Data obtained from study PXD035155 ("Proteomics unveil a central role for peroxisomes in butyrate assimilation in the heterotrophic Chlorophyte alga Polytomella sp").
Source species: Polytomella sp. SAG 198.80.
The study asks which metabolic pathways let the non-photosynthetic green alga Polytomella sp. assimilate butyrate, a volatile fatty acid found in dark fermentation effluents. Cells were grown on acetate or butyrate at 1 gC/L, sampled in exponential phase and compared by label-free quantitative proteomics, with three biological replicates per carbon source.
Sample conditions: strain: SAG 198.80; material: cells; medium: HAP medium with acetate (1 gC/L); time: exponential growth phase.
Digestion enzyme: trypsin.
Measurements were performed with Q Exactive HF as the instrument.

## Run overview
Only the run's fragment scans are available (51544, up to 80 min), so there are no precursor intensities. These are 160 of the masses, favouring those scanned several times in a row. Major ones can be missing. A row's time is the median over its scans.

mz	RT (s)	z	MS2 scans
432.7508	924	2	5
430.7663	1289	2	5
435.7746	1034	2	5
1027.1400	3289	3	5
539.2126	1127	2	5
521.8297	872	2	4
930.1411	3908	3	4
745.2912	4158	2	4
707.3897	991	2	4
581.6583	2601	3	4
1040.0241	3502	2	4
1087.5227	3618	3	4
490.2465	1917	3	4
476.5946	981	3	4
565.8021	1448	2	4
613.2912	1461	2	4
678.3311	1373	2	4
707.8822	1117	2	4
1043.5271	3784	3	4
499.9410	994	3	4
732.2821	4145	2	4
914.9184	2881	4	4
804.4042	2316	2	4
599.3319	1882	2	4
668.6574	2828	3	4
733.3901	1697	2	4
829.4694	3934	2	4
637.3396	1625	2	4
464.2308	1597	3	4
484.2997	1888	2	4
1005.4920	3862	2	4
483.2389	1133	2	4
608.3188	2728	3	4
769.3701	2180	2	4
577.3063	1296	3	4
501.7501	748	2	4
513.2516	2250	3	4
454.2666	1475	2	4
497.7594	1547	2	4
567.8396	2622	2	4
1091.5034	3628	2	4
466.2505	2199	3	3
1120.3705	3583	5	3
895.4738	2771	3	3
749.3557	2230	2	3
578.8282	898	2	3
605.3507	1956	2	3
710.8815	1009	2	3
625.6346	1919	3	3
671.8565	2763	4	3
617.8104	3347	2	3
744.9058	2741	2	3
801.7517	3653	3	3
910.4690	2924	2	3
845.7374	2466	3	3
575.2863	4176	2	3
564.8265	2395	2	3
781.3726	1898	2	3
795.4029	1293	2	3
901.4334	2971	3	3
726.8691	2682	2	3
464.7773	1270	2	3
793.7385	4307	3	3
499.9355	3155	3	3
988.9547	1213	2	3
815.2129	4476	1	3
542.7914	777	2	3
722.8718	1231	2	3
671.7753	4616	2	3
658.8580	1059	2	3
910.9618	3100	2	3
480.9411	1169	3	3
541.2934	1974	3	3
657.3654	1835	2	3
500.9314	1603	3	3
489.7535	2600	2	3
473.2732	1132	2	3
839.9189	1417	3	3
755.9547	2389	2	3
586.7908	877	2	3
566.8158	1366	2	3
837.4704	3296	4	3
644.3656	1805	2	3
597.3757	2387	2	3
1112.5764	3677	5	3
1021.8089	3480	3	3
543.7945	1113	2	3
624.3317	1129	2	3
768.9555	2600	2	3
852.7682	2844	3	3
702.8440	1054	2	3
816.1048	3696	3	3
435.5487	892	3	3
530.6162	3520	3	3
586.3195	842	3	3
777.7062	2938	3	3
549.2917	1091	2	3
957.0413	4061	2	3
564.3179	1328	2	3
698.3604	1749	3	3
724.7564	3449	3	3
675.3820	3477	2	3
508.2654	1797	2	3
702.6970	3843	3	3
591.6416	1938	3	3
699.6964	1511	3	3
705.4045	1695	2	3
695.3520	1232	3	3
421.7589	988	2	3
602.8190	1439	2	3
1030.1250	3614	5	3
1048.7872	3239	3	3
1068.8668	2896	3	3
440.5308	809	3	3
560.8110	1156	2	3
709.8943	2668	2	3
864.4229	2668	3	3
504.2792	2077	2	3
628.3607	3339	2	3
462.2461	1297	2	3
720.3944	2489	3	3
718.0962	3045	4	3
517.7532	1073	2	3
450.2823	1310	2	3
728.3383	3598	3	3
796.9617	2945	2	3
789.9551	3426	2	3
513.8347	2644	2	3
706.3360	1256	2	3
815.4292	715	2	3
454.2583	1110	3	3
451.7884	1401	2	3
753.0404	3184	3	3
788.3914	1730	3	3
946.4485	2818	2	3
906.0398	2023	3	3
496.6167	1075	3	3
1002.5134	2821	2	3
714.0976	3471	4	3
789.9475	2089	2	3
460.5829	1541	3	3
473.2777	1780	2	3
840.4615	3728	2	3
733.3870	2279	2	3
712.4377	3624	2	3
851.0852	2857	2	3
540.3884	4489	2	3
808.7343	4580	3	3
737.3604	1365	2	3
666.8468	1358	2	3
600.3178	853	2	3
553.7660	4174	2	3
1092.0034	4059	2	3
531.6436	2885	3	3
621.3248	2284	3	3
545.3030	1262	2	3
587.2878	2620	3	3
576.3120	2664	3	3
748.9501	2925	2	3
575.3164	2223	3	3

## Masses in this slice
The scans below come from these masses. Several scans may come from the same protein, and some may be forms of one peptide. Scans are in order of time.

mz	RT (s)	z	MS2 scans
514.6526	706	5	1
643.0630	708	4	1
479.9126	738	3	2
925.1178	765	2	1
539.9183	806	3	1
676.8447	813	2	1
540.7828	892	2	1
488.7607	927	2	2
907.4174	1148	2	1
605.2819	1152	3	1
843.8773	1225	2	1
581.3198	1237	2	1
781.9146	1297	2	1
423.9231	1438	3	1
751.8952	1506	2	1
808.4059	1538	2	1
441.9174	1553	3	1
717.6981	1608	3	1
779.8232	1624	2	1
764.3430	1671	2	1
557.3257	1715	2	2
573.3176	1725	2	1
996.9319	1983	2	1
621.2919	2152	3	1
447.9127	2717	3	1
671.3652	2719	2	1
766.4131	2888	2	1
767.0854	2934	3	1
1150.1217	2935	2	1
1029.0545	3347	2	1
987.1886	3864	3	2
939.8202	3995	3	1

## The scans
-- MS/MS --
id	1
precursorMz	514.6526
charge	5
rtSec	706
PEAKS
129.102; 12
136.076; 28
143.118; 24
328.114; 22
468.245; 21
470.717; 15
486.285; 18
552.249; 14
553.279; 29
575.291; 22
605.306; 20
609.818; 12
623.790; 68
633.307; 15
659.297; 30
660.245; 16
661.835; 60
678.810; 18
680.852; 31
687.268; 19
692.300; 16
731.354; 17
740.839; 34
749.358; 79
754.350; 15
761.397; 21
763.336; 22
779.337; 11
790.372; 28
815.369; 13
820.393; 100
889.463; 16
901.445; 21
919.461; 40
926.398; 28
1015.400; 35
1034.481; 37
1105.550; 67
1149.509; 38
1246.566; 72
Assigned peaks:
468.245,y4
605.306,y5
749.358,y7
820.393,y8
919.461,y9
1034.481,y10
1149.509,y11
1246.566,y12
623.790,y12^2
129.102,y1-H2O
731.354,y7-H2O
901.445,y9-H2O
678.810,y13-H2O^2
143.118,a2
328.114,internal PDD
136.076,imm. Y
Top candidate: AVYAGEHEKPLQPDDVASGHASYK
Probability: 0.90
Protein: beta-ketoacyl-[acyl-carrier-protein] synthase III (PPAR00522_LOCUS7390, A0A7S0USX3, Polytomella parva)

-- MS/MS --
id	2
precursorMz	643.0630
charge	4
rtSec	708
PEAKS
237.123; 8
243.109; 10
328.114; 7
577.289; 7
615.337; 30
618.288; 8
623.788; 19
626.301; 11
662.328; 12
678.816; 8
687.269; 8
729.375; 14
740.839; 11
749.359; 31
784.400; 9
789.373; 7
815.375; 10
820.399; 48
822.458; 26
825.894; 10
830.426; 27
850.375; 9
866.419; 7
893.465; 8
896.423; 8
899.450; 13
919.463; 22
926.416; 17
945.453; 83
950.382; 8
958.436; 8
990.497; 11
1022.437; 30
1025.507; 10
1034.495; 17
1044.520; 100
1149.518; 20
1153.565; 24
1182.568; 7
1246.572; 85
Same neutral mass as scan 1, at another charge and at about the same time. Recurring here: that scan's y7, y8, y9, y10, y11, y12 and y12^2.
Assigned peaks:
662.328,y6
749.359,y7
820.399,y8
919.463,y9
1034.495,y10
1149.518,y11
1246.572,y12
623.788,y12^2
825.894,b15^2
678.816,y13-H2O^2
866.419,b16-H2O^2
945.453,b18-H2O^2
328.114,internal PDD
Top candidate: AVYAGEHEKPLQPDDVASGHASYK
Probability: 0.90
Protein: beta-ketoacyl-[acyl-carrier-protein] synthase III (PPAR00522_LOCUS7390, A0A7S0USX3, Polytomella parva)

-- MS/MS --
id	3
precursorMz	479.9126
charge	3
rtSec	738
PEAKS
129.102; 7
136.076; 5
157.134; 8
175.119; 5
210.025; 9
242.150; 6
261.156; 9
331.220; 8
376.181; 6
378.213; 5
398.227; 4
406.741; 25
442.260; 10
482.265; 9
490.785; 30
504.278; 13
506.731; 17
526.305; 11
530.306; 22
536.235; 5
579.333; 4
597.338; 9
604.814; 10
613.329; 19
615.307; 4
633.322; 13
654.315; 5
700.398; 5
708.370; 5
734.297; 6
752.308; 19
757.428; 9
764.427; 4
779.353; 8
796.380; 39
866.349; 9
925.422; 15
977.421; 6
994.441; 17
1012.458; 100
Assigned peaks:
261.156,y2
376.181,y3
504.278,y4
633.322,y5
796.380,y6
925.422,y7
1012.458,y8
506.731,y8^2
242.150,b2
129.102,y1-H2O
615.307,y5-H2O
779.353,y6-NH3
994.441,y8-H2O
654.315,y11-NH3^2
536.235,internal YEKD
136.076,imm. Y
Top candidate: LQAISEYEKDNK
Probability: 0.99
Protein: Mitochondrial import receptor subunit TOM20 (PPAR00522_LOCUS22464, A0A7S0VMK6, Polytomella parva)

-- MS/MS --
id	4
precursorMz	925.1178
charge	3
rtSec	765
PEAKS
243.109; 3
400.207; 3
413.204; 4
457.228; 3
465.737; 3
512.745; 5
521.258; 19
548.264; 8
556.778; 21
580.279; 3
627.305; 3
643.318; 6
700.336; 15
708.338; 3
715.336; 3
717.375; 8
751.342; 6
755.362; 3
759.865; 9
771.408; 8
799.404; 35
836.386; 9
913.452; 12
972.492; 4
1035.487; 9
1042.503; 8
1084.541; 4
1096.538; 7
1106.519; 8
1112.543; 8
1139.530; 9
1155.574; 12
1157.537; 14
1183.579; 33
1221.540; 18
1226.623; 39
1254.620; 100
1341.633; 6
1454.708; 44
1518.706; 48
Assigned peaks:
580.279,y5
708.338,y6
836.386,y7
1035.487,y9
1106.519,y10
1221.540,y11
1518.706,y14
759.865,y14^2
643.318,b6
700.336,b7
799.404,b8
400.207,b8^2
913.452,b9
457.228,b9^2
521.258,b10^2
1112.543,b11
556.778,b11^2
1183.579,b12
1254.620,b13
751.342,y14-NH3^2
512.745,b10-NH3^2
548.264,b11-NH3^2
771.408,a8
1226.623,a13
243.109,internal NQ
413.204,internal PSLD
Top candidate: RVDSNAGVNQAAAPSLDAAQQQM[Oxidation]ATNK at M+1
Probability: 0.99
Protein: CBS domain-containing protein (PPAR00522_LOCUS7552, A0A7S0YE05, Polytomella parva)

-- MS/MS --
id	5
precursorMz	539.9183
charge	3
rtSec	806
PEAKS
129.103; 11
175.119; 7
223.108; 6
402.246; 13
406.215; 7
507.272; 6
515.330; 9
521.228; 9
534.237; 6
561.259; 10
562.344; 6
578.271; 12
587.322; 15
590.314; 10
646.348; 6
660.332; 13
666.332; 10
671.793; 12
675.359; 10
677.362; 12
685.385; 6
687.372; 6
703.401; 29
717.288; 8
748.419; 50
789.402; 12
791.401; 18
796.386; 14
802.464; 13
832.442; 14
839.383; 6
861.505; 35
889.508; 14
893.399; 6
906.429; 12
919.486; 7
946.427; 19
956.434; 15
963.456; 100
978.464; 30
Assigned peaks:
406.215,y3
956.434,y7
671.793,y11^2
129.103,y1-H2O
223.108,b4-NH3^2
534.237,precursor-NH3^3
Top candidate: FKDAAEC[Carbamidomethyl]FKDC[Carbamidomethyl]VK
Probability: 0.90
Protein: Mitochondrial import receptor subunit TOM20 (PPAR00522_LOCUS22464, A0A7S0VMK6, Polytomella parva)

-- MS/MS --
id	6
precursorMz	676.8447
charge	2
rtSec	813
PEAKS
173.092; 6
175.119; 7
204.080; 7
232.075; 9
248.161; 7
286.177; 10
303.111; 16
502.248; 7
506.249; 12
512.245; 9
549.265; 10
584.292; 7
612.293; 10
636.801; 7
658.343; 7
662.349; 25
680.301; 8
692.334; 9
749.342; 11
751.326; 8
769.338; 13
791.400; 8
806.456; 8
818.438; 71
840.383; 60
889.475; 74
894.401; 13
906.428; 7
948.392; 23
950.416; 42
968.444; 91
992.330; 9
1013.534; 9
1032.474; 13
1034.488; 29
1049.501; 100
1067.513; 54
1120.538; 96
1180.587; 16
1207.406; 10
Assigned peaks:
175.119,y1
512.245,y4
840.383,y7
968.444,y8
1067.513,y9
1180.587,y10
173.092,b2
286.177,b3
1049.501,y9-H2O
Top candidate: TALVQAQESYSR
Probability: 0.99
Protein: Intraflagellar transport protein 57 homolog (PPAR00522_LOCUS5696, A0A7S0UQQ2, Polytomella parva)

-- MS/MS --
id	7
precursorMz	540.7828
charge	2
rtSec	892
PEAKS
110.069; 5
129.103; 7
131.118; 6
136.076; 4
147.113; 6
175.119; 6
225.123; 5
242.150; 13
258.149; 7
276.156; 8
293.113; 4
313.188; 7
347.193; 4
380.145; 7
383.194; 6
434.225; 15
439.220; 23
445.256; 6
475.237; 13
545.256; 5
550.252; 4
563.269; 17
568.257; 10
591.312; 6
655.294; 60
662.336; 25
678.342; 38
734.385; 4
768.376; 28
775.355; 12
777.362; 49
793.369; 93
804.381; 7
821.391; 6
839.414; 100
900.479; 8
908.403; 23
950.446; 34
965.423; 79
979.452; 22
Compared with scan 3, this peptide measures about 357.16 Da lighter. The peaks in common include that scan's b2. Shifted by that mass: that scan's y4 to 147.113 (y1 here), y5 to 276.156 (y2 here), y6 to 439.220 (y3 here), y7 to 568.257 (y4 here), y8 to 655.294 (y5 here).
Assigned peaks:
147.113,y1
276.156,y2
439.220,y3
568.257,y4
655.294,y5
768.376,y6
839.414,y7
242.150,b2
313.188,b3
129.103,y1-H2O
550.252,y4-H2O
950.446,y8-NH3
475.237,y8-H2O^2
225.123,b2-NH3
293.113,internal EY
380.145,internal SEY
136.076,imm. Y
Top candidate: LQAISEYEK
Probability: 0.99
Protein: Mitochondrial import receptor subunit TOM20 (PPAR00522_LOCUS22464, A0A7S0VMK6, Polytomella parva)

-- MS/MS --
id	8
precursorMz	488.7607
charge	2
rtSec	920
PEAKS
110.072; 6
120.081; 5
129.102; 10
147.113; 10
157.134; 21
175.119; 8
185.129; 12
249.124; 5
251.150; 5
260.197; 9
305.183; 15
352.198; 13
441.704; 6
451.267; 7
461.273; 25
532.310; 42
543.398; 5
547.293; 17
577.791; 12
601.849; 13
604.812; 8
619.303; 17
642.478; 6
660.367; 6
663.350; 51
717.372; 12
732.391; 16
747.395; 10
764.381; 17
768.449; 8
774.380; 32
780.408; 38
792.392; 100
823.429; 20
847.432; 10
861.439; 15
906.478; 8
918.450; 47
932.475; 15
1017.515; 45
Assigned peaks:
147.113,y1
305.183,y3
461.273,y5
532.310,y6
663.350,y7
792.392,y8
185.129,b2
129.102,y1-H2O
774.380,y8-H2O
157.134,a2
Top candidate: ALEMAGVSAK
Probability: 0.99
Protein: beta-ketoacyl-[acyl-carrier-protein] synthase III (PPAR00522_LOCUS7390, A0A7S0USX3, Polytomella parva)

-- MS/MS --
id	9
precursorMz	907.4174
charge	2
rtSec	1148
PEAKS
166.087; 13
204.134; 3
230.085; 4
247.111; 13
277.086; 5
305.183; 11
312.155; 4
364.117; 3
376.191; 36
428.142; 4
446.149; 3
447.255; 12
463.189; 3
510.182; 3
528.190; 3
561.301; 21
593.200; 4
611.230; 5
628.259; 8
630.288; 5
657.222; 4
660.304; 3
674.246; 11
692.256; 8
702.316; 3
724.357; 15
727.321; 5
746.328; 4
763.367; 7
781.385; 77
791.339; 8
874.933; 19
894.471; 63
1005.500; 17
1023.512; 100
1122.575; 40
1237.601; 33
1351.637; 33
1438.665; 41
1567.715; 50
Assigned peaks:
204.134,y2
305.183,y3
447.255,y5
561.301,y6
724.357,y7
781.385,y8
894.471,y9
1023.512,y10
1122.575,y11
1237.601,y12
1351.637,y13
1438.665,y14
1567.715,y15
247.111,b2
463.189,b4
692.256,b6
791.339,b7
763.367,y8-H2O
1005.500,y10-H2O
312.155,b3-CH4SO
628.259,b6-CH4SO
674.246,b6-H2O
727.321,b7-CH4SO
277.086,internal M[Oxidation]E
364.117,internal M[Oxidation]ES
446.149,internal ESND
Top candidate: VM[Oxidation]ESNDVELGYNAATGK
Probability: 0.99
Protein: Uncharacterized protein (PPAR00522_LOCUS16355, A0A7S0YJP8, Polytomella parva)

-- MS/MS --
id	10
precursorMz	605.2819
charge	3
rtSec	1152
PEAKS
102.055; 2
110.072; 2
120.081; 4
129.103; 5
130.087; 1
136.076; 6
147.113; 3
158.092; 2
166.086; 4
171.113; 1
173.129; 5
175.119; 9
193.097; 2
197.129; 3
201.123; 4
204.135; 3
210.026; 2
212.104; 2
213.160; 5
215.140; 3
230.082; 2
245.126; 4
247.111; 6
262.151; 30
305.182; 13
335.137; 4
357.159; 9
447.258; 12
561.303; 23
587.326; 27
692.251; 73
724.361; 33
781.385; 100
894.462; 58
Same neutral mass as scan 9, at another charge and at about the same time. Shared peaks include that scan's b6, y2, y3, y5, y6, y7, y8 and y9.
Assigned peaks:
147.113,y1
204.135,y2
305.182,y3
447.258,y5
561.303,y6
724.361,y7
781.385,y8
894.462,y9
247.111,b2
692.251,b6
129.103,y1-H2O
130.087,y1-NH3
171.113,internal LG
335.137,internal GYN
102.055,imm. E
136.076,imm. Y
Top candidate: VM[Oxidation]ESNDVELGYNAATGK
Probability: 0.99
Protein: Uncharacterized protein (PPAR00522_LOCUS16355, A0A7S0YJP8, Polytomella parva)

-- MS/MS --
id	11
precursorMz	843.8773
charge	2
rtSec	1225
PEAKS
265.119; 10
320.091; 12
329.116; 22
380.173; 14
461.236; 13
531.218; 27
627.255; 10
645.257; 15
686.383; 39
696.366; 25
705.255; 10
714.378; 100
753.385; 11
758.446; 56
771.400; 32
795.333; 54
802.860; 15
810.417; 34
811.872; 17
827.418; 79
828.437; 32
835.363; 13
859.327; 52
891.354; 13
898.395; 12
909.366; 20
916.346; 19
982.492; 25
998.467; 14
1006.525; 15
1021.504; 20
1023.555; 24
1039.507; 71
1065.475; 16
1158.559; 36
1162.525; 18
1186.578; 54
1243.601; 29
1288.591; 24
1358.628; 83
Assigned peaks:
329.116,y2
705.255,y6
859.327,y8
916.346,y9
461.236,b5
714.378,b8
771.400,b9
982.492,b12
1039.507,b13
1186.578,b14
1243.601,b15
1358.628,b16
265.119,y2-CH4SO
795.333,y8-CH4SO
909.366,y10-CH4SO
696.366,b8-H2O
753.385,b9-H2O
810.417,b10-H2O
1021.504,b13-H2O
686.383,a8
811.872,precursor-CH4SO^2
835.363,precursor-NH3^2
320.091,internal GDM[Oxidation]
531.218,internal PGGFGD
Top candidate: KSTSGPGVGGPGGFGDM[Oxidation]Y
Probability: 0.99
Protein: Uncharacterized protein (PPAR00522_LOCUS16355, A0A7S0YJP8, Polytomella parva)

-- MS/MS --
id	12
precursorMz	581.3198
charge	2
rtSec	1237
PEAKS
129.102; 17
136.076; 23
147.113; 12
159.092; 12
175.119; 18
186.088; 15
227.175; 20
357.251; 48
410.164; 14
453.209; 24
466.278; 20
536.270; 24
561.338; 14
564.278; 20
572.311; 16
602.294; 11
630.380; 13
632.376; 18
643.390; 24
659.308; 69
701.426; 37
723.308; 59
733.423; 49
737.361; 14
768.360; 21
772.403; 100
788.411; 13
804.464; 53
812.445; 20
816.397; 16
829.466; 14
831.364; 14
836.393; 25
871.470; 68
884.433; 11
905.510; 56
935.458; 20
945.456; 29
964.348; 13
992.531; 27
Assigned peaks:
175.119,y1
723.308,y7
836.393,y8
935.458,y9
227.175,b2
659.308,y7-CH4SO
572.311,precursor-H2O^2
Top candidate: ILVIGADAM[Oxidation]SR
Probability: 0.90
Protein: beta-ketoacyl-[acyl-carrier-protein] synthase III (PPAR00522_LOCUS7390, A0A7S0USX3, Polytomella parva)

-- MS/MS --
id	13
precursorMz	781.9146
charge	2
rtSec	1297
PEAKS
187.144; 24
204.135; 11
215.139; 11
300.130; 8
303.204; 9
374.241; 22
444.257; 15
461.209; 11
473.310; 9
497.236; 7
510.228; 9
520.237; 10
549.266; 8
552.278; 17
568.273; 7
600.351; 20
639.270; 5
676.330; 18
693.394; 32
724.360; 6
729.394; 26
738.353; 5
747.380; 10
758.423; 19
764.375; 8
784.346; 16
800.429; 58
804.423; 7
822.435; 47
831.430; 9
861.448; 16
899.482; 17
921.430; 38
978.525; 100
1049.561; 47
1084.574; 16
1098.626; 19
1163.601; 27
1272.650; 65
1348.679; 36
Assigned peaks:
204.135,y2
303.204,y3
374.241,y4
473.310,y5
693.394,y7
822.435,y8
978.525,y10
1049.561,y11
1163.601,y12
1348.679,y14
215.139,b2
804.423,y8-H2O
497.236,b5-NH3
568.273,b6-NH3
724.360,b8-NH3
187.144,a2
300.130,internal ANN
Top candidate: TIANNAGVEGYVAVGK
Probability: 0.99
Protein: Uncharacterized protein (PPAR00522_LOCUS16355, A0A7S0YJP8, Polytomella parva)

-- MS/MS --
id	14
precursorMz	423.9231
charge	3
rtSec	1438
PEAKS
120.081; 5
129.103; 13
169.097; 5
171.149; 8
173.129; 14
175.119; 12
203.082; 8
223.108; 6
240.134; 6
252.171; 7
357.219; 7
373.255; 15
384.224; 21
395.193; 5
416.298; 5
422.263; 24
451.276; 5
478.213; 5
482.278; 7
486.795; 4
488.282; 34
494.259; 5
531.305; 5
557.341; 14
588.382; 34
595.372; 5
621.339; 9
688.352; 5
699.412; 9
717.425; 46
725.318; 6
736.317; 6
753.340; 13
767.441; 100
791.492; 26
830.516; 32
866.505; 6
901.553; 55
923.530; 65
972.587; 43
Assigned peaks:
175.119,y1
416.298,y3
588.382,y5
717.425,y6
830.516,y7
901.553,y8
451.276,y8^2
972.587,y9
486.795,y9^2
357.219,y10^3
699.412,y6-H2O
173.129,a2
240.134,internal PAA
Top candidate: TVPAALETALKR
Probability: 0.99
Protein: beta-ketoacyl-[acyl-carrier-protein] synthase III (PPAR00522_LOCUS7390, A0A7S0USX3, Polytomella parva)

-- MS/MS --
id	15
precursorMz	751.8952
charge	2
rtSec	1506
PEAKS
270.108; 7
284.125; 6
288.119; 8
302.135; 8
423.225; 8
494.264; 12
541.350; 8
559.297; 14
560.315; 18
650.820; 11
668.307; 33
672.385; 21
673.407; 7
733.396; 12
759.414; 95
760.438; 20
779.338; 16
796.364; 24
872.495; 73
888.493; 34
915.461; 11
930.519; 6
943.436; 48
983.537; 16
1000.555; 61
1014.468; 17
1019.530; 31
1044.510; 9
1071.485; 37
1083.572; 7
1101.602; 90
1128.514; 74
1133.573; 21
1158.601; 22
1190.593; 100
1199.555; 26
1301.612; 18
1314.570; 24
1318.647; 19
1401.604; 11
Assigned peaks:
559.297,y5
672.385,y6
759.414,y7
872.495,y8
1000.555,y9
1101.602,y10
288.119,b3
983.537,y9-NH3
270.108,b3-H2O
Top candidate: GETLTQLSINAAQR at M+1
Probability: 0.99
Protein: beta-ketoacyl-[acyl-carrier-protein] synthase III (PPAR00522_LOCUS7390, A0A7S0USX3, Polytomella parva)

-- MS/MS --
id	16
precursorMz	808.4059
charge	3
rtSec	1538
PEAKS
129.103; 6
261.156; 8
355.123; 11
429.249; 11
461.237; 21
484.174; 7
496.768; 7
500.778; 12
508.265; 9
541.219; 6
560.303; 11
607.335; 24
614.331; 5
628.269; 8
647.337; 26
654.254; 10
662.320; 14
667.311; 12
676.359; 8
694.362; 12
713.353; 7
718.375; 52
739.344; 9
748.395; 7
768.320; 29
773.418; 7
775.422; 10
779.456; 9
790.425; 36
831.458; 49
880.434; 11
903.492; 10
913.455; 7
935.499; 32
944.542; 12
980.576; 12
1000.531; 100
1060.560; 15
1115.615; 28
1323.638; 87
Assigned peaks:
775.422,y7
903.492,y8
1000.531,y9
500.778,y9^2
508.265,b4
607.335,b5
694.362,b6
935.499,b8
496.768,b9^2
1323.638,b12
662.320,b12^2
129.103,y1-H2O
676.359,b6-H2O
790.425,b7-NH3
Top candidate: DRHVVSIQGSEDVPQDEASLLK at M+1
Probability: 0.90
Protein: Uncharacterized protein (PPAR00522_LOCUS19181, A0A7S0VJK1, Polytomella parva)

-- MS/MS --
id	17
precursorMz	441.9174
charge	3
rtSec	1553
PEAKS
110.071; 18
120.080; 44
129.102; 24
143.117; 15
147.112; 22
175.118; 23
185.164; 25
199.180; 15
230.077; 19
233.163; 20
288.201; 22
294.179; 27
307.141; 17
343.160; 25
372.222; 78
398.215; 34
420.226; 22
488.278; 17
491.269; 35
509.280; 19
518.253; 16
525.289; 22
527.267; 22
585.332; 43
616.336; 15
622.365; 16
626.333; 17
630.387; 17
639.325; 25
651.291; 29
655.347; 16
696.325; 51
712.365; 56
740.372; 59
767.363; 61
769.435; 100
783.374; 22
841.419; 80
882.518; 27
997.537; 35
Assigned peaks:
147.112,y1
372.222,y3
509.280,y4
622.365,y5
769.435,y6
882.518,y7
997.537,y8
525.289,b9^2
129.102,y1-H2O
491.269,y4-H2O
185.164,a2
343.160,internal LND
398.215,internal FIH
110.071,imm. H
120.080,imm. F
Top candidate: VLNDIFIHPQK
Probability: 0.99
Protein: CAF17 C-terminal domain-containing protein (PPAR00522_LOCUS13783, A0A7S0V6Q6, Polytomella parva)

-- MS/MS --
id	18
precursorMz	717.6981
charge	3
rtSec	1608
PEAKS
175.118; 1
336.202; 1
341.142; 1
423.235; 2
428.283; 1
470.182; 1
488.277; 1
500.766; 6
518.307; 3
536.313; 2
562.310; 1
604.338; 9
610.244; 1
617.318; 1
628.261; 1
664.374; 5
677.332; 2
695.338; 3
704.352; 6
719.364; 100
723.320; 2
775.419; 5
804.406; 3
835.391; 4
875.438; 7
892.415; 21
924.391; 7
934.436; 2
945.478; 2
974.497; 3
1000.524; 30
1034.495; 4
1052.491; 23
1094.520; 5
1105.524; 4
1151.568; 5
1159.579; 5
Assigned peaks:
775.419,y7
1000.524,y9
500.766,y9^2
336.202,b3
423.235,b4
536.313,b5
664.374,b6
1052.491,b10
1151.568,b11
518.307,b5-H2O
1034.495,b10-H2O
341.142,internal PQD
470.182,internal PQDE
Top candidate: HVVSIQGSEDVPQDEASLLK
Probability: 0.90
Protein: Uncharacterized protein (PPAR00522_LOCUS19181, A0A7S0VJK1, Polytomella parva)

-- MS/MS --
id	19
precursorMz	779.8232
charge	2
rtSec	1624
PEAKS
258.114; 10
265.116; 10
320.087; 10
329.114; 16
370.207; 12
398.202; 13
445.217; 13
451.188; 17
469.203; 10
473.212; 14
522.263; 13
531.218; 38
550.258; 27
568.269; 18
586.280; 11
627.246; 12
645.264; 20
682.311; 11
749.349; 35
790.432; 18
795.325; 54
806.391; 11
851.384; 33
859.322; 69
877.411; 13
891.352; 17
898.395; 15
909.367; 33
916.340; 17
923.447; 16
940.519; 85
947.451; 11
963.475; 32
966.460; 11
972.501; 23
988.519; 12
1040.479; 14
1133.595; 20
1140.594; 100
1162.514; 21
Against scan 11, the neutral mass is about 128.11 Da lighter. Recurring here: scan 11's y2, y8 and y9. Moved by the same mass: that scan's b8 to 586.280 (b7 here).
Assigned peaks:
329.114,y2
859.322,y8
916.340,y9
586.280,b7
265.116,y2-CH4SO
1162.514,y13-CH4SO
469.203,b6-H2O
568.269,b7-H2O
682.311,b9-H2O
1040.479,b13-H2O
Top candidate: STSGPGVGGPGGFGDM[Oxidation]Y
Probability: 0.90
Protein: Uncharacterized protein (PPAR00522_LOCUS16355, A0A7S0YJP8, Polytomella parva)

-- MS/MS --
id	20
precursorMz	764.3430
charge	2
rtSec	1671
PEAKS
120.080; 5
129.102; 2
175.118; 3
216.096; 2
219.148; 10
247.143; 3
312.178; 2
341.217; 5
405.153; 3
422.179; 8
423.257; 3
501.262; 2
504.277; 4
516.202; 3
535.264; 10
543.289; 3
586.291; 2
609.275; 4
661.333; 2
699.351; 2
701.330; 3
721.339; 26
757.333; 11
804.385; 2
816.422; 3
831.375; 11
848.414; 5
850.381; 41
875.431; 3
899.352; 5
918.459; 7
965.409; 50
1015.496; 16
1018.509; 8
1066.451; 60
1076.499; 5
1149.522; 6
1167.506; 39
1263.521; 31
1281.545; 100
Assigned peaks:
175.118,y1
422.179,y3
535.264,y4
721.339,y5
850.381,y6
965.409,y7
1066.451,y8
1167.506,y9
1281.545,y10
247.143,b2
405.153,y3-NH3
219.148,a2
216.096,internal NT
120.080,imm. F
Top candidate: FVNTTDEWIC[Carbamidomethyl]SR
Probability: 0.99
Protein: beta-ketoacyl-[acyl-carrier-protein] synthase III (PPAR00522_LOCUS7390, A0A7S0USX3, Polytomella parva)

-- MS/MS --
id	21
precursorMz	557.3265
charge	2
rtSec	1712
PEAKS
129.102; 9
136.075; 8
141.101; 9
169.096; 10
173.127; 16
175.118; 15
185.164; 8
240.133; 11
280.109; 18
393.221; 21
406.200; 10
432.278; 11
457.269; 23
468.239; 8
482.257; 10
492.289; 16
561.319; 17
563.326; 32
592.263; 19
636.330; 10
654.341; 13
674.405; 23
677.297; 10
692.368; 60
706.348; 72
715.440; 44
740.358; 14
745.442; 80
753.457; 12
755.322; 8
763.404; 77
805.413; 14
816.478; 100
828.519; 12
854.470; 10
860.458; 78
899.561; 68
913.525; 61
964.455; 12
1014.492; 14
Relative to scan 14, the neutral mass is about 156.11 Da lighter. Moved by the same mass: scan 14's y5 to 432.278 (y4 here), y6 to 561.319 (y5 here), y7 to 674.405 (y6 here), y8 to 745.442 (y7 here), y9 to 816.478 (y8 here).
Assigned peaks:
432.278,y4
561.319,y5
674.405,y6
745.442,y7
816.478,y8
913.525,y9
457.269,y9^2
129.102,y1-H2O
173.127,a2
240.133,internal PAA
482.257,internal PAALE
Top candidate: TVPAALETALK
Probability: 0.99
Protein: beta-ketoacyl-[acyl-carrier-protein] synthase III (PPAR00522_LOCUS7390, A0A7S0USX3, Polytomella parva)

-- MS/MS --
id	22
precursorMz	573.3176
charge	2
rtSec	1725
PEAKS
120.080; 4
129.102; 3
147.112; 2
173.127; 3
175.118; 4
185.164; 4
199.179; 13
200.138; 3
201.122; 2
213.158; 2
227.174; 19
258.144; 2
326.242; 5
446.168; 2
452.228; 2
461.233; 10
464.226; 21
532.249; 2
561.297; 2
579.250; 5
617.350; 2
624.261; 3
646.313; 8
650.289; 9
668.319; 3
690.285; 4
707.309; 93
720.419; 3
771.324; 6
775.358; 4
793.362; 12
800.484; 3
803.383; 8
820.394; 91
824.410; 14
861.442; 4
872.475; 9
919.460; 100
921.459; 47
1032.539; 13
Against scan 12, this peptide measures about 16.00 Da lighter. Shared peaks include scan 12's b2 and y1. Shifted by that mass: that scan's y7 to 707.309, y8 to 820.394, y9 to 919.460.
Assigned peaks:
175.118,y1
464.226,y4
579.250,y5
650.289,y6
707.309,y7
820.394,y8
919.460,y9
1032.539,y10
227.174,b2
326.242,b3
690.285,y7-NH3
199.179,a2
185.164,internal LV-CO
213.158,internal LV
Top candidate: ILVIGADAMSR
Probability: 0.99
Protein: beta-ketoacyl-[acyl-carrier-protein] synthase III (PPAR00522_LOCUS7390, A0A7S0USX3, Polytomella parva)

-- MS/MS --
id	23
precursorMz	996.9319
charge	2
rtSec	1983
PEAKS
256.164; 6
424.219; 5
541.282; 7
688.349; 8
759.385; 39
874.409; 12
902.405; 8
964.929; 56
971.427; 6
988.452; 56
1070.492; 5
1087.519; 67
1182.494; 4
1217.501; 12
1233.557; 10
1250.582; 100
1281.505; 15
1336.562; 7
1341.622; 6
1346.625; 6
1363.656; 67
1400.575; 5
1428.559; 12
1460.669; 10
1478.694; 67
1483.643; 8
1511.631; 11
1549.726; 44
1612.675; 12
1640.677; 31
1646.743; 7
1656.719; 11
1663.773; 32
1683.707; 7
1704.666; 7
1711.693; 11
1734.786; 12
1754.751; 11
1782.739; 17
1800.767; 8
Assigned peaks:
1341.622,y11
1656.719,y14
902.405,y15^2
1281.505,b10
1428.559,b11
1704.666,b13
1217.501,b10-CH4SO
1511.631,b12-CH4SO
1640.677,b13-CH4SO
1782.739,b15-CH4SO
964.929,precursor-CH4SO^2
Top candidate: [Acetyl]-M[Oxidation]FGEESEREQFFEAAK
Probability: 0.90
Protein: Mitochondrial import receptor subunit TOM20 (PPAR00522_LOCUS22464, A0A7S0VMK6, Polytomella parva)

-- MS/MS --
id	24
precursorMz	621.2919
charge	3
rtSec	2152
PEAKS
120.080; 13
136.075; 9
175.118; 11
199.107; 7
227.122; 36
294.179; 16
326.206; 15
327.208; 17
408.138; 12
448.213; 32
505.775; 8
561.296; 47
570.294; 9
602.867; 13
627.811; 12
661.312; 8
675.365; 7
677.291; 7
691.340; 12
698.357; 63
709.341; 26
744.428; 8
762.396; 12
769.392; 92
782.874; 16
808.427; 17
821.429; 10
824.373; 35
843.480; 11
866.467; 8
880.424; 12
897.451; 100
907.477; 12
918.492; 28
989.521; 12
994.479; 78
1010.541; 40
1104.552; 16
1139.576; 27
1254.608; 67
Assigned peaks:
175.118,y1
448.213,y4
561.296,y5
698.357,y6
769.392,y7
897.451,y8
1010.541,y9
505.775,y9^2
1139.576,y10
570.294,y10^2
1254.608,y11
627.811,y11^2
709.341,y12^2
782.874,y13^2
880.424,y8-NH3
408.138,internal YDE
120.080,imm. F
136.075,imm. Y
Top candidate: APEFYDEIQAHIASDR
Probability: 0.99
Protein: Mitochondrial import receptor subunit TOM20 (PPAR00522_LOCUS22464, A0A7S0VMK6, Polytomella parva)

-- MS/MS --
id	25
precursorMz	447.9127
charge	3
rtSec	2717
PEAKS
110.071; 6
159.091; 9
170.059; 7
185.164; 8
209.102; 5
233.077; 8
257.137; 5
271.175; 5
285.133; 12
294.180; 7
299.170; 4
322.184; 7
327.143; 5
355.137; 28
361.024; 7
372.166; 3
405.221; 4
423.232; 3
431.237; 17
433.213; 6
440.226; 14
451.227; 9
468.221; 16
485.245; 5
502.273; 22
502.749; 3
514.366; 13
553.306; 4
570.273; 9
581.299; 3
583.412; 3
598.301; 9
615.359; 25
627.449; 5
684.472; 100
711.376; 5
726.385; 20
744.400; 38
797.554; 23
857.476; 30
Assigned peaks:
294.180,y2
431.237,y3
502.273,y4
615.359,y5
744.400,y6
857.476,y7
372.166,b4
485.245,b5
726.385,y6-H2O
299.170,internal GGAL
322.184,internal LAH
451.227,internal ELAH
110.071,imm. H
159.091,imm. W
Top candidate: WGGALLELAHFK
Probability: 0.99
Protein: Mitochondrial import receptor subunit TOM20 (PPAR00522_LOCUS22464, A0A7S0VMK6, Polytomella parva)
Another precursor seems to contribute: VLGLIILR, 2+, precursor 448.82. Ions: y4 514.366, y5 627.449, y6 684.472, y7 797.554

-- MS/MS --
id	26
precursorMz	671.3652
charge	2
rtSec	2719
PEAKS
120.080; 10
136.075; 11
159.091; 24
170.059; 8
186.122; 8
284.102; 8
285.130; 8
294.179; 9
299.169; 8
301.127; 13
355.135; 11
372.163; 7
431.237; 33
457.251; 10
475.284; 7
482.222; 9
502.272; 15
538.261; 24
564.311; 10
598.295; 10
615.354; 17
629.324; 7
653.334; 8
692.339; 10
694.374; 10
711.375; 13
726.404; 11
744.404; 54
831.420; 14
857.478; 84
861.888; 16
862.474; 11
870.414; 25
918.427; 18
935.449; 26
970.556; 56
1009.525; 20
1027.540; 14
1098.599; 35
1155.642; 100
The same neutral mass as scan 25, at another charge and at about the same time. The peaks in common include that scan's b4, y2, y3, y4, y5, y6 and y7.
Assigned peaks:
294.179,y2
431.237,y3
502.272,y4
615.354,y5
744.404,y6
857.478,y7
970.556,y8
1155.642,y11
301.127,b3
372.163,b4
285.130,internal HF
299.169,internal GGAL
120.080,imm. F
159.091,imm. W
Top candidate: WGGALLELAHFK
Probability: 0.99
Protein: Mitochondrial import receptor subunit TOM20 (PPAR00522_LOCUS22464, A0A7S0VMK6, Polytomella parva)

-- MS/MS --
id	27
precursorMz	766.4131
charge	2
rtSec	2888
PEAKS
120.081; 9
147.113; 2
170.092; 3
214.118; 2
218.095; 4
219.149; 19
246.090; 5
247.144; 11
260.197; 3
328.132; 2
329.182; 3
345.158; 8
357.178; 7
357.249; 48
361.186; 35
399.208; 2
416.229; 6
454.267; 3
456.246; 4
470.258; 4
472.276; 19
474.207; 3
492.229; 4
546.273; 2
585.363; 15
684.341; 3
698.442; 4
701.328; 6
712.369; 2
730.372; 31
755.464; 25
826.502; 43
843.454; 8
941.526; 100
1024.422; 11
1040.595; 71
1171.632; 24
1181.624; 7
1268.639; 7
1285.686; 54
Assigned peaks:
147.113,y1
260.197,y2
357.249,y3
472.276,y4
585.363,y5
698.442,y6
755.464,y7
826.502,y8
941.526,y9
1040.595,y10
1171.632,y11
1285.686,y12
247.144,b2
361.186,b3
492.229,b4
454.267,y4-H2O
219.149,a2
214.118,internal VN
218.095,internal NM-CO
246.090,internal NM
345.158,internal VNM
357.178,internal DAGI
120.081,imm. F
Top candidate: FVNMVDAGIIDPLK
Probability: 0.99
Protein: Uncharacterized protein (PPAR00522_LOCUS16355, A0A7S0YJP8, Polytomella parva)

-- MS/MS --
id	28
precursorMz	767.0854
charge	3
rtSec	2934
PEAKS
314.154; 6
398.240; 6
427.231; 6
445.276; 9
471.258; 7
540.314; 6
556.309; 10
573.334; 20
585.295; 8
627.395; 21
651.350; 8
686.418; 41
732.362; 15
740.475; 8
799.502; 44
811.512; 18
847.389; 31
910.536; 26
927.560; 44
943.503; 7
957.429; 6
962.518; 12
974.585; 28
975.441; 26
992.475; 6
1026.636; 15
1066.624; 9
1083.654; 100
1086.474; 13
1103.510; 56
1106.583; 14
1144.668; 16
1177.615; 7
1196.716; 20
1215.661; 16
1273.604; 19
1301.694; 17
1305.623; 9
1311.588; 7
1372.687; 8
Assigned peaks:
445.276,y4
573.334,y5
686.418,y6
799.502,y7
927.560,y8
1026.636,y9
1083.654,y10
1196.716,y11
471.258,b4
585.295,b5
732.362,b6
847.389,b7
975.441,b8
1103.510,b9
1273.604,b11
1372.687,b12
556.309,y5-NH3
910.536,y8-NH3
1066.624,y10-NH3
957.429,b8-H2O
1086.474,b9-NH3
398.240,internal QIGV
427.231,internal QQIG
Top candidate: NKVENFDQQIGVQIIQNALK
Probability: 0.99
Protein: Uncharacterized protein (PPAR00522_LOCUS16355, A0A7S0YJP8, Polytomella parva)

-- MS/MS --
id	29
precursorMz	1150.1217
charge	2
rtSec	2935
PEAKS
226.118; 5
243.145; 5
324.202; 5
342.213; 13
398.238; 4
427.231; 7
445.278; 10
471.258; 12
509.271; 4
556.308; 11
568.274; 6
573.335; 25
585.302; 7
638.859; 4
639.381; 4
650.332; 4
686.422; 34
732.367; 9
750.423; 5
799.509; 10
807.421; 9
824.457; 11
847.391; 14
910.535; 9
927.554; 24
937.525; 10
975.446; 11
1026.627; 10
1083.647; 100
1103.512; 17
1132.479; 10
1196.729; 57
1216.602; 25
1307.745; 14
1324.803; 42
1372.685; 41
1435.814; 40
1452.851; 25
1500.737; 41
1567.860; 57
The same neutral mass as scan 28, at another charge and at about the same time. Recurring here: scan 28's y4, y5, y6, y7, y8, y9, y10 and y11.
Assigned peaks:
445.278,y4
573.335,y5
686.422,y6
799.509,y7
927.554,y8
1026.627,y9
1083.647,y10
1196.729,y11
1324.803,y12
1452.851,y13
1567.860,y14
243.145,b2
342.213,b3
471.258,b4
585.302,b5
732.367,b6
847.391,b7
975.446,b8
1103.512,b9
1216.602,b10
1372.685,b12
1500.737,b13
807.421,b14^2
556.308,y5-NH3
910.535,y8-NH3
1307.745,y12-NH3
1435.814,y13-NH3
226.118,b2-NH3
324.202,b3-H2O
568.274,b5-NH3
398.238,internal QIGV
427.231,internal QQIG
Top candidate: NKVENFDQQIGVQIIQNALK
Probability: 0.99
Protein: Uncharacterized protein (PPAR00522_LOCUS16355, A0A7S0YJP8, Polytomella parva)

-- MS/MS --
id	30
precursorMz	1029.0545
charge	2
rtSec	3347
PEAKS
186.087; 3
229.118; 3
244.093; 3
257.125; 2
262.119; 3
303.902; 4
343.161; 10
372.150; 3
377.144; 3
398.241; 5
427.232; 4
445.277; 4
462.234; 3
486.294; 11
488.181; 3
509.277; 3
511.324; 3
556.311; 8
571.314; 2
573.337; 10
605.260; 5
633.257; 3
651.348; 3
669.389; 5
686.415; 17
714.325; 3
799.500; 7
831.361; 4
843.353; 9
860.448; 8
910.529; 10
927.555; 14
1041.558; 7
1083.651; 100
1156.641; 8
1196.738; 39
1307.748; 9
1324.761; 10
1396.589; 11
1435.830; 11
Against scan 29, this peptide measures about 242.13 Da lighter. Shared peaks include that scan's y4, y5, y6, y7, y8, y10 and y11. Moved by the same mass: that scan's b4 to 229.118 (b2 here), b5 to 343.161 (b3 here), b7 to 605.260 (b5 here).
Assigned peaks:
445.277,y4
573.337,y5
686.415,y6
799.500,y7
927.555,y8
1083.651,y10
1196.738,y11
229.118,b2
343.161,b3
605.260,b5
556.311,y5-NH3
669.389,y6-NH3
910.529,y8-NH3
1307.748,y12-NH3
1435.830,y13-NH3
843.353,b7-H2O
186.087,internal NA
244.093,internal EN
257.125,internal QQ
262.119,internal NF
372.150,internal DQQ
377.144,internal NFD
398.241,internal QIGV
427.232,internal QQIG
Top candidate: VENFDQQIGVQIIQNALK
Probability: 0.99
Protein: Uncharacterized protein (PPAR00522_LOCUS16355, A0A7S0YJP8, Polytomella parva)

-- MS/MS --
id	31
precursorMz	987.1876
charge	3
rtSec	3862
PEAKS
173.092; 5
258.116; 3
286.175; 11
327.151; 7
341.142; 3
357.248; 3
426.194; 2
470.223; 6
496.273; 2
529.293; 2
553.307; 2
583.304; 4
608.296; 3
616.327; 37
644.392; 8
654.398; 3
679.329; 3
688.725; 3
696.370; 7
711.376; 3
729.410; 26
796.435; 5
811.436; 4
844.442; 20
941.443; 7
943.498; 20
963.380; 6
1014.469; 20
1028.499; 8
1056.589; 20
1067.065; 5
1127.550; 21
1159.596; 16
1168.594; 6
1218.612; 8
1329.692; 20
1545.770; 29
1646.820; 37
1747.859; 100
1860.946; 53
Assigned peaks:
616.327,y5
729.410,y6
844.442,y7
943.498,y8
1056.589,y9
1329.692,y11
1545.770,y13
1646.820,y14
1747.859,y15
1860.946,y16
1159.596,y21^2
173.092,b2
286.175,b3
470.223,internal PEDK
Top candidate: TALVDAASVASLITTSEC[Propionamide]VIVDLPEDKK
Probability: 0.40
Protein: Uncharacterized protein (PPAR00522_LOCUS16355, A0A7S0YJP8, Polytomella parva), if the peptide is right

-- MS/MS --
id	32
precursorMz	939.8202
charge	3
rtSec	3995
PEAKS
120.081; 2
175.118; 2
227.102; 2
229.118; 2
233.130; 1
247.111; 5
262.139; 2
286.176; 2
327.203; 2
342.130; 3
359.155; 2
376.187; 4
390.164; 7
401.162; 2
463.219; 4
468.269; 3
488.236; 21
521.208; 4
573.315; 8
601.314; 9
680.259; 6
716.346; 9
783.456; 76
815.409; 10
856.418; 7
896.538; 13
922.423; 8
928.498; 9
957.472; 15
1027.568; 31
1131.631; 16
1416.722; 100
Assigned peaks:
262.139,y2
488.236,y4
601.314,y5
716.346,y6
815.409,y7
928.498,y8
1027.568,y9
286.176,b3
342.130,internal PED
Top candidate: TALVDAASVASLITTSEC[Carbamidomethyl]VIVDLPEDK
Probability: 0.90
Protein: Uncharacterized protein (PPAR00522_LOCUS16355, A0A7S0YJP8, Polytomella parva)

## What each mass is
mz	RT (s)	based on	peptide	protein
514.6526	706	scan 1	AVYAGEHEKPLQPDDVASGHASYK	beta-ketoacyl-[acyl-carrier-protein] synthase III (A0A7S0USX3)
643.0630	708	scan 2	AVYAGEHEKPLQPDDVASGHASYK	beta-ketoacyl-[acyl-carrier-protein] synthase III (A0A7S0USX3)
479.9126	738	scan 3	LQAISEYEKDNK	Mitochondrial import receptor subunit TOM20 (A0A7S0VMK6)
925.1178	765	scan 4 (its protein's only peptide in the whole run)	RVDSNAGVNQAAAPSLDAAQQQM[Oxidation]ATNK at M+1	CBS domain-containing protein (A0A7S0YE05) (rests on one peptide)
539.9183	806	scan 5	FKDAAEC[Carbamidomethyl]FKDC[Carbamidomethyl]VK	Mitochondrial import receptor subunit TOM20 (A0A7S0VMK6)
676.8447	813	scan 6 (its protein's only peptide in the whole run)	TALVQAQESYSR	Intraflagellar transport protein 57 homolog (A0A7S0UQQ2) (rests on one peptide)
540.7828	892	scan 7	LQAISEYEK	Mitochondrial import receptor subunit TOM20 (A0A7S0VMK6)
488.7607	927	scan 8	ALEMAGVSAK	beta-ketoacyl-[acyl-carrier-protein] synthase III (A0A7S0USX3)
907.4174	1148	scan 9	VM[Oxidation]ESNDVELGYNAATGK	Uncharacterized protein (A0A7S0YJP8)
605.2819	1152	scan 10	VM[Oxidation]ESNDVELGYNAATGK	Uncharacterized protein (A0A7S0YJP8)
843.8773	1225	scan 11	KSTSGPGVGGPGGFGDM[Oxidation]Y	Uncharacterized protein (A0A7S0YJP8)
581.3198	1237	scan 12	ILVIGADAM[Oxidation]SR	beta-ketoacyl-[acyl-carrier-protein] synthase III (A0A7S0USX3)
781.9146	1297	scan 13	TIANNAGVEGYVAVGK	Uncharacterized protein (A0A7S0YJP8)
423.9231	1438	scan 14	TVPAALETALKR	beta-ketoacyl-[acyl-carrier-protein] synthase III (A0A7S0USX3)
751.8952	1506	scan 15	GETLTQLSINAAQR at M+1	beta-ketoacyl-[acyl-carrier-protein] synthase III (A0A7S0USX3)
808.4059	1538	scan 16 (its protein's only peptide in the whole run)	DRHVVSIQGSEDVPQDEASLLK at M+1	Uncharacterized protein (A0A7S0VJK1) (rests on one peptide)
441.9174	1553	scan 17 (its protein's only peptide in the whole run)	VLNDIFIHPQK	CAF17 C-terminal domain-containing protein (A0A7S0V6Q6) (rests on one peptide)
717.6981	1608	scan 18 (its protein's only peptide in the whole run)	HVVSIQGSEDVPQDEASLLK	Uncharacterized protein (A0A7S0VJK1) (rests on one peptide)
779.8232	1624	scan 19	STSGPGVGGPGGFGDM[Oxidation]Y	Uncharacterized protein (A0A7S0YJP8)
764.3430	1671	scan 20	FVNTTDEWIC[Carbamidomethyl]SR	beta-ketoacyl-[acyl-carrier-protein] synthase III (A0A7S0USX3)
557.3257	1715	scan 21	TVPAALETALK	beta-ketoacyl-[acyl-carrier-protein] synthase III (A0A7S0USX3)
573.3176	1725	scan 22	ILVIGADAMSR	beta-ketoacyl-[acyl-carrier-protein] synthase III (A0A7S0USX3)
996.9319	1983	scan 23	[Acetyl]-M[Oxidation]FGEESEREQFFEAAK	Mitochondrial import receptor subunit TOM20 (A0A7S0VMK6)
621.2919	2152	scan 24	APEFYDEIQAHIASDR	Mitochondrial import receptor subunit TOM20 (A0A7S0VMK6)
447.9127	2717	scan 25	WGGALLELAHFK	Mitochondrial import receptor subunit TOM20 (A0A7S0VMK6)
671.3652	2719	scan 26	WGGALLELAHFK	Mitochondrial import receptor subunit TOM20 (A0A7S0VMK6)
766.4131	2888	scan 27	FVNMVDAGIIDPLK	Uncharacterized protein (A0A7S0YJP8)
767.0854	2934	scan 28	NKVENFDQQIGVQIIQNALK	Uncharacterized protein (A0A7S0YJP8)
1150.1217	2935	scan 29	NKVENFDQQIGVQIIQNALK	Uncharacterized protein (A0A7S0YJP8)
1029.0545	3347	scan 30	VENFDQQIGVQIIQNALK	Uncharacterized protein (A0A7S0YJP8)
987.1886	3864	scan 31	TALVDAASVASLITTSEC[Propionamide]VIVDLPEDKK (only a guess)	Uncharacterized protein (A0A7S0YJP8), if the peptide is right
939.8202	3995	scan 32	TALVDAASVASLITTSEC[Carbamidomethyl]VIVDLPEDK	Uncharacterized protein (A0A7S0YJP8)

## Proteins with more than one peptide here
- Scans 1, 2, 8, 12, 14, 15, 20, 21 and 22: 7 peptides of beta-ketoacyl-[acyl-carrier-protein] synthase III (PPAR00522_LOCUS7390, A0A7S0USX3, Polytomella parva). These scans cover residues 77-88, 100-123, 185-195, 262-285 and 301-312 of its 402 residues.
- Scans 3, 5, 7, 23, 24, 25 and 26: 6 peptides of Mitochondrial import receptor subunit TOM20 (PPAR00522_LOCUS22464, A0A7S0VMK6, Polytomella parva). These scans cover residues 1-28, 36-47, 101-113 and 131-146 of its 191 residues.
- Scans 9, 10, 11, 13, 19, 27, 28, 29, 30 and 32: 8 peptides of Uncharacterized protein (PPAR00522_LOCUS16355, A0A7S0YJP8, Polytomella parva). These scans cover residues 64-83, 88-134 and 138-182 of its 182 residues. Scan 31 may belong here too.
- Scans 16 and 18: 2 peptides of Uncharacterized protein (PPAR00522_LOCUS19181, A0A7S0VJK1, Polytomella parva). These scans cover residues 258-279 of its 338 residues.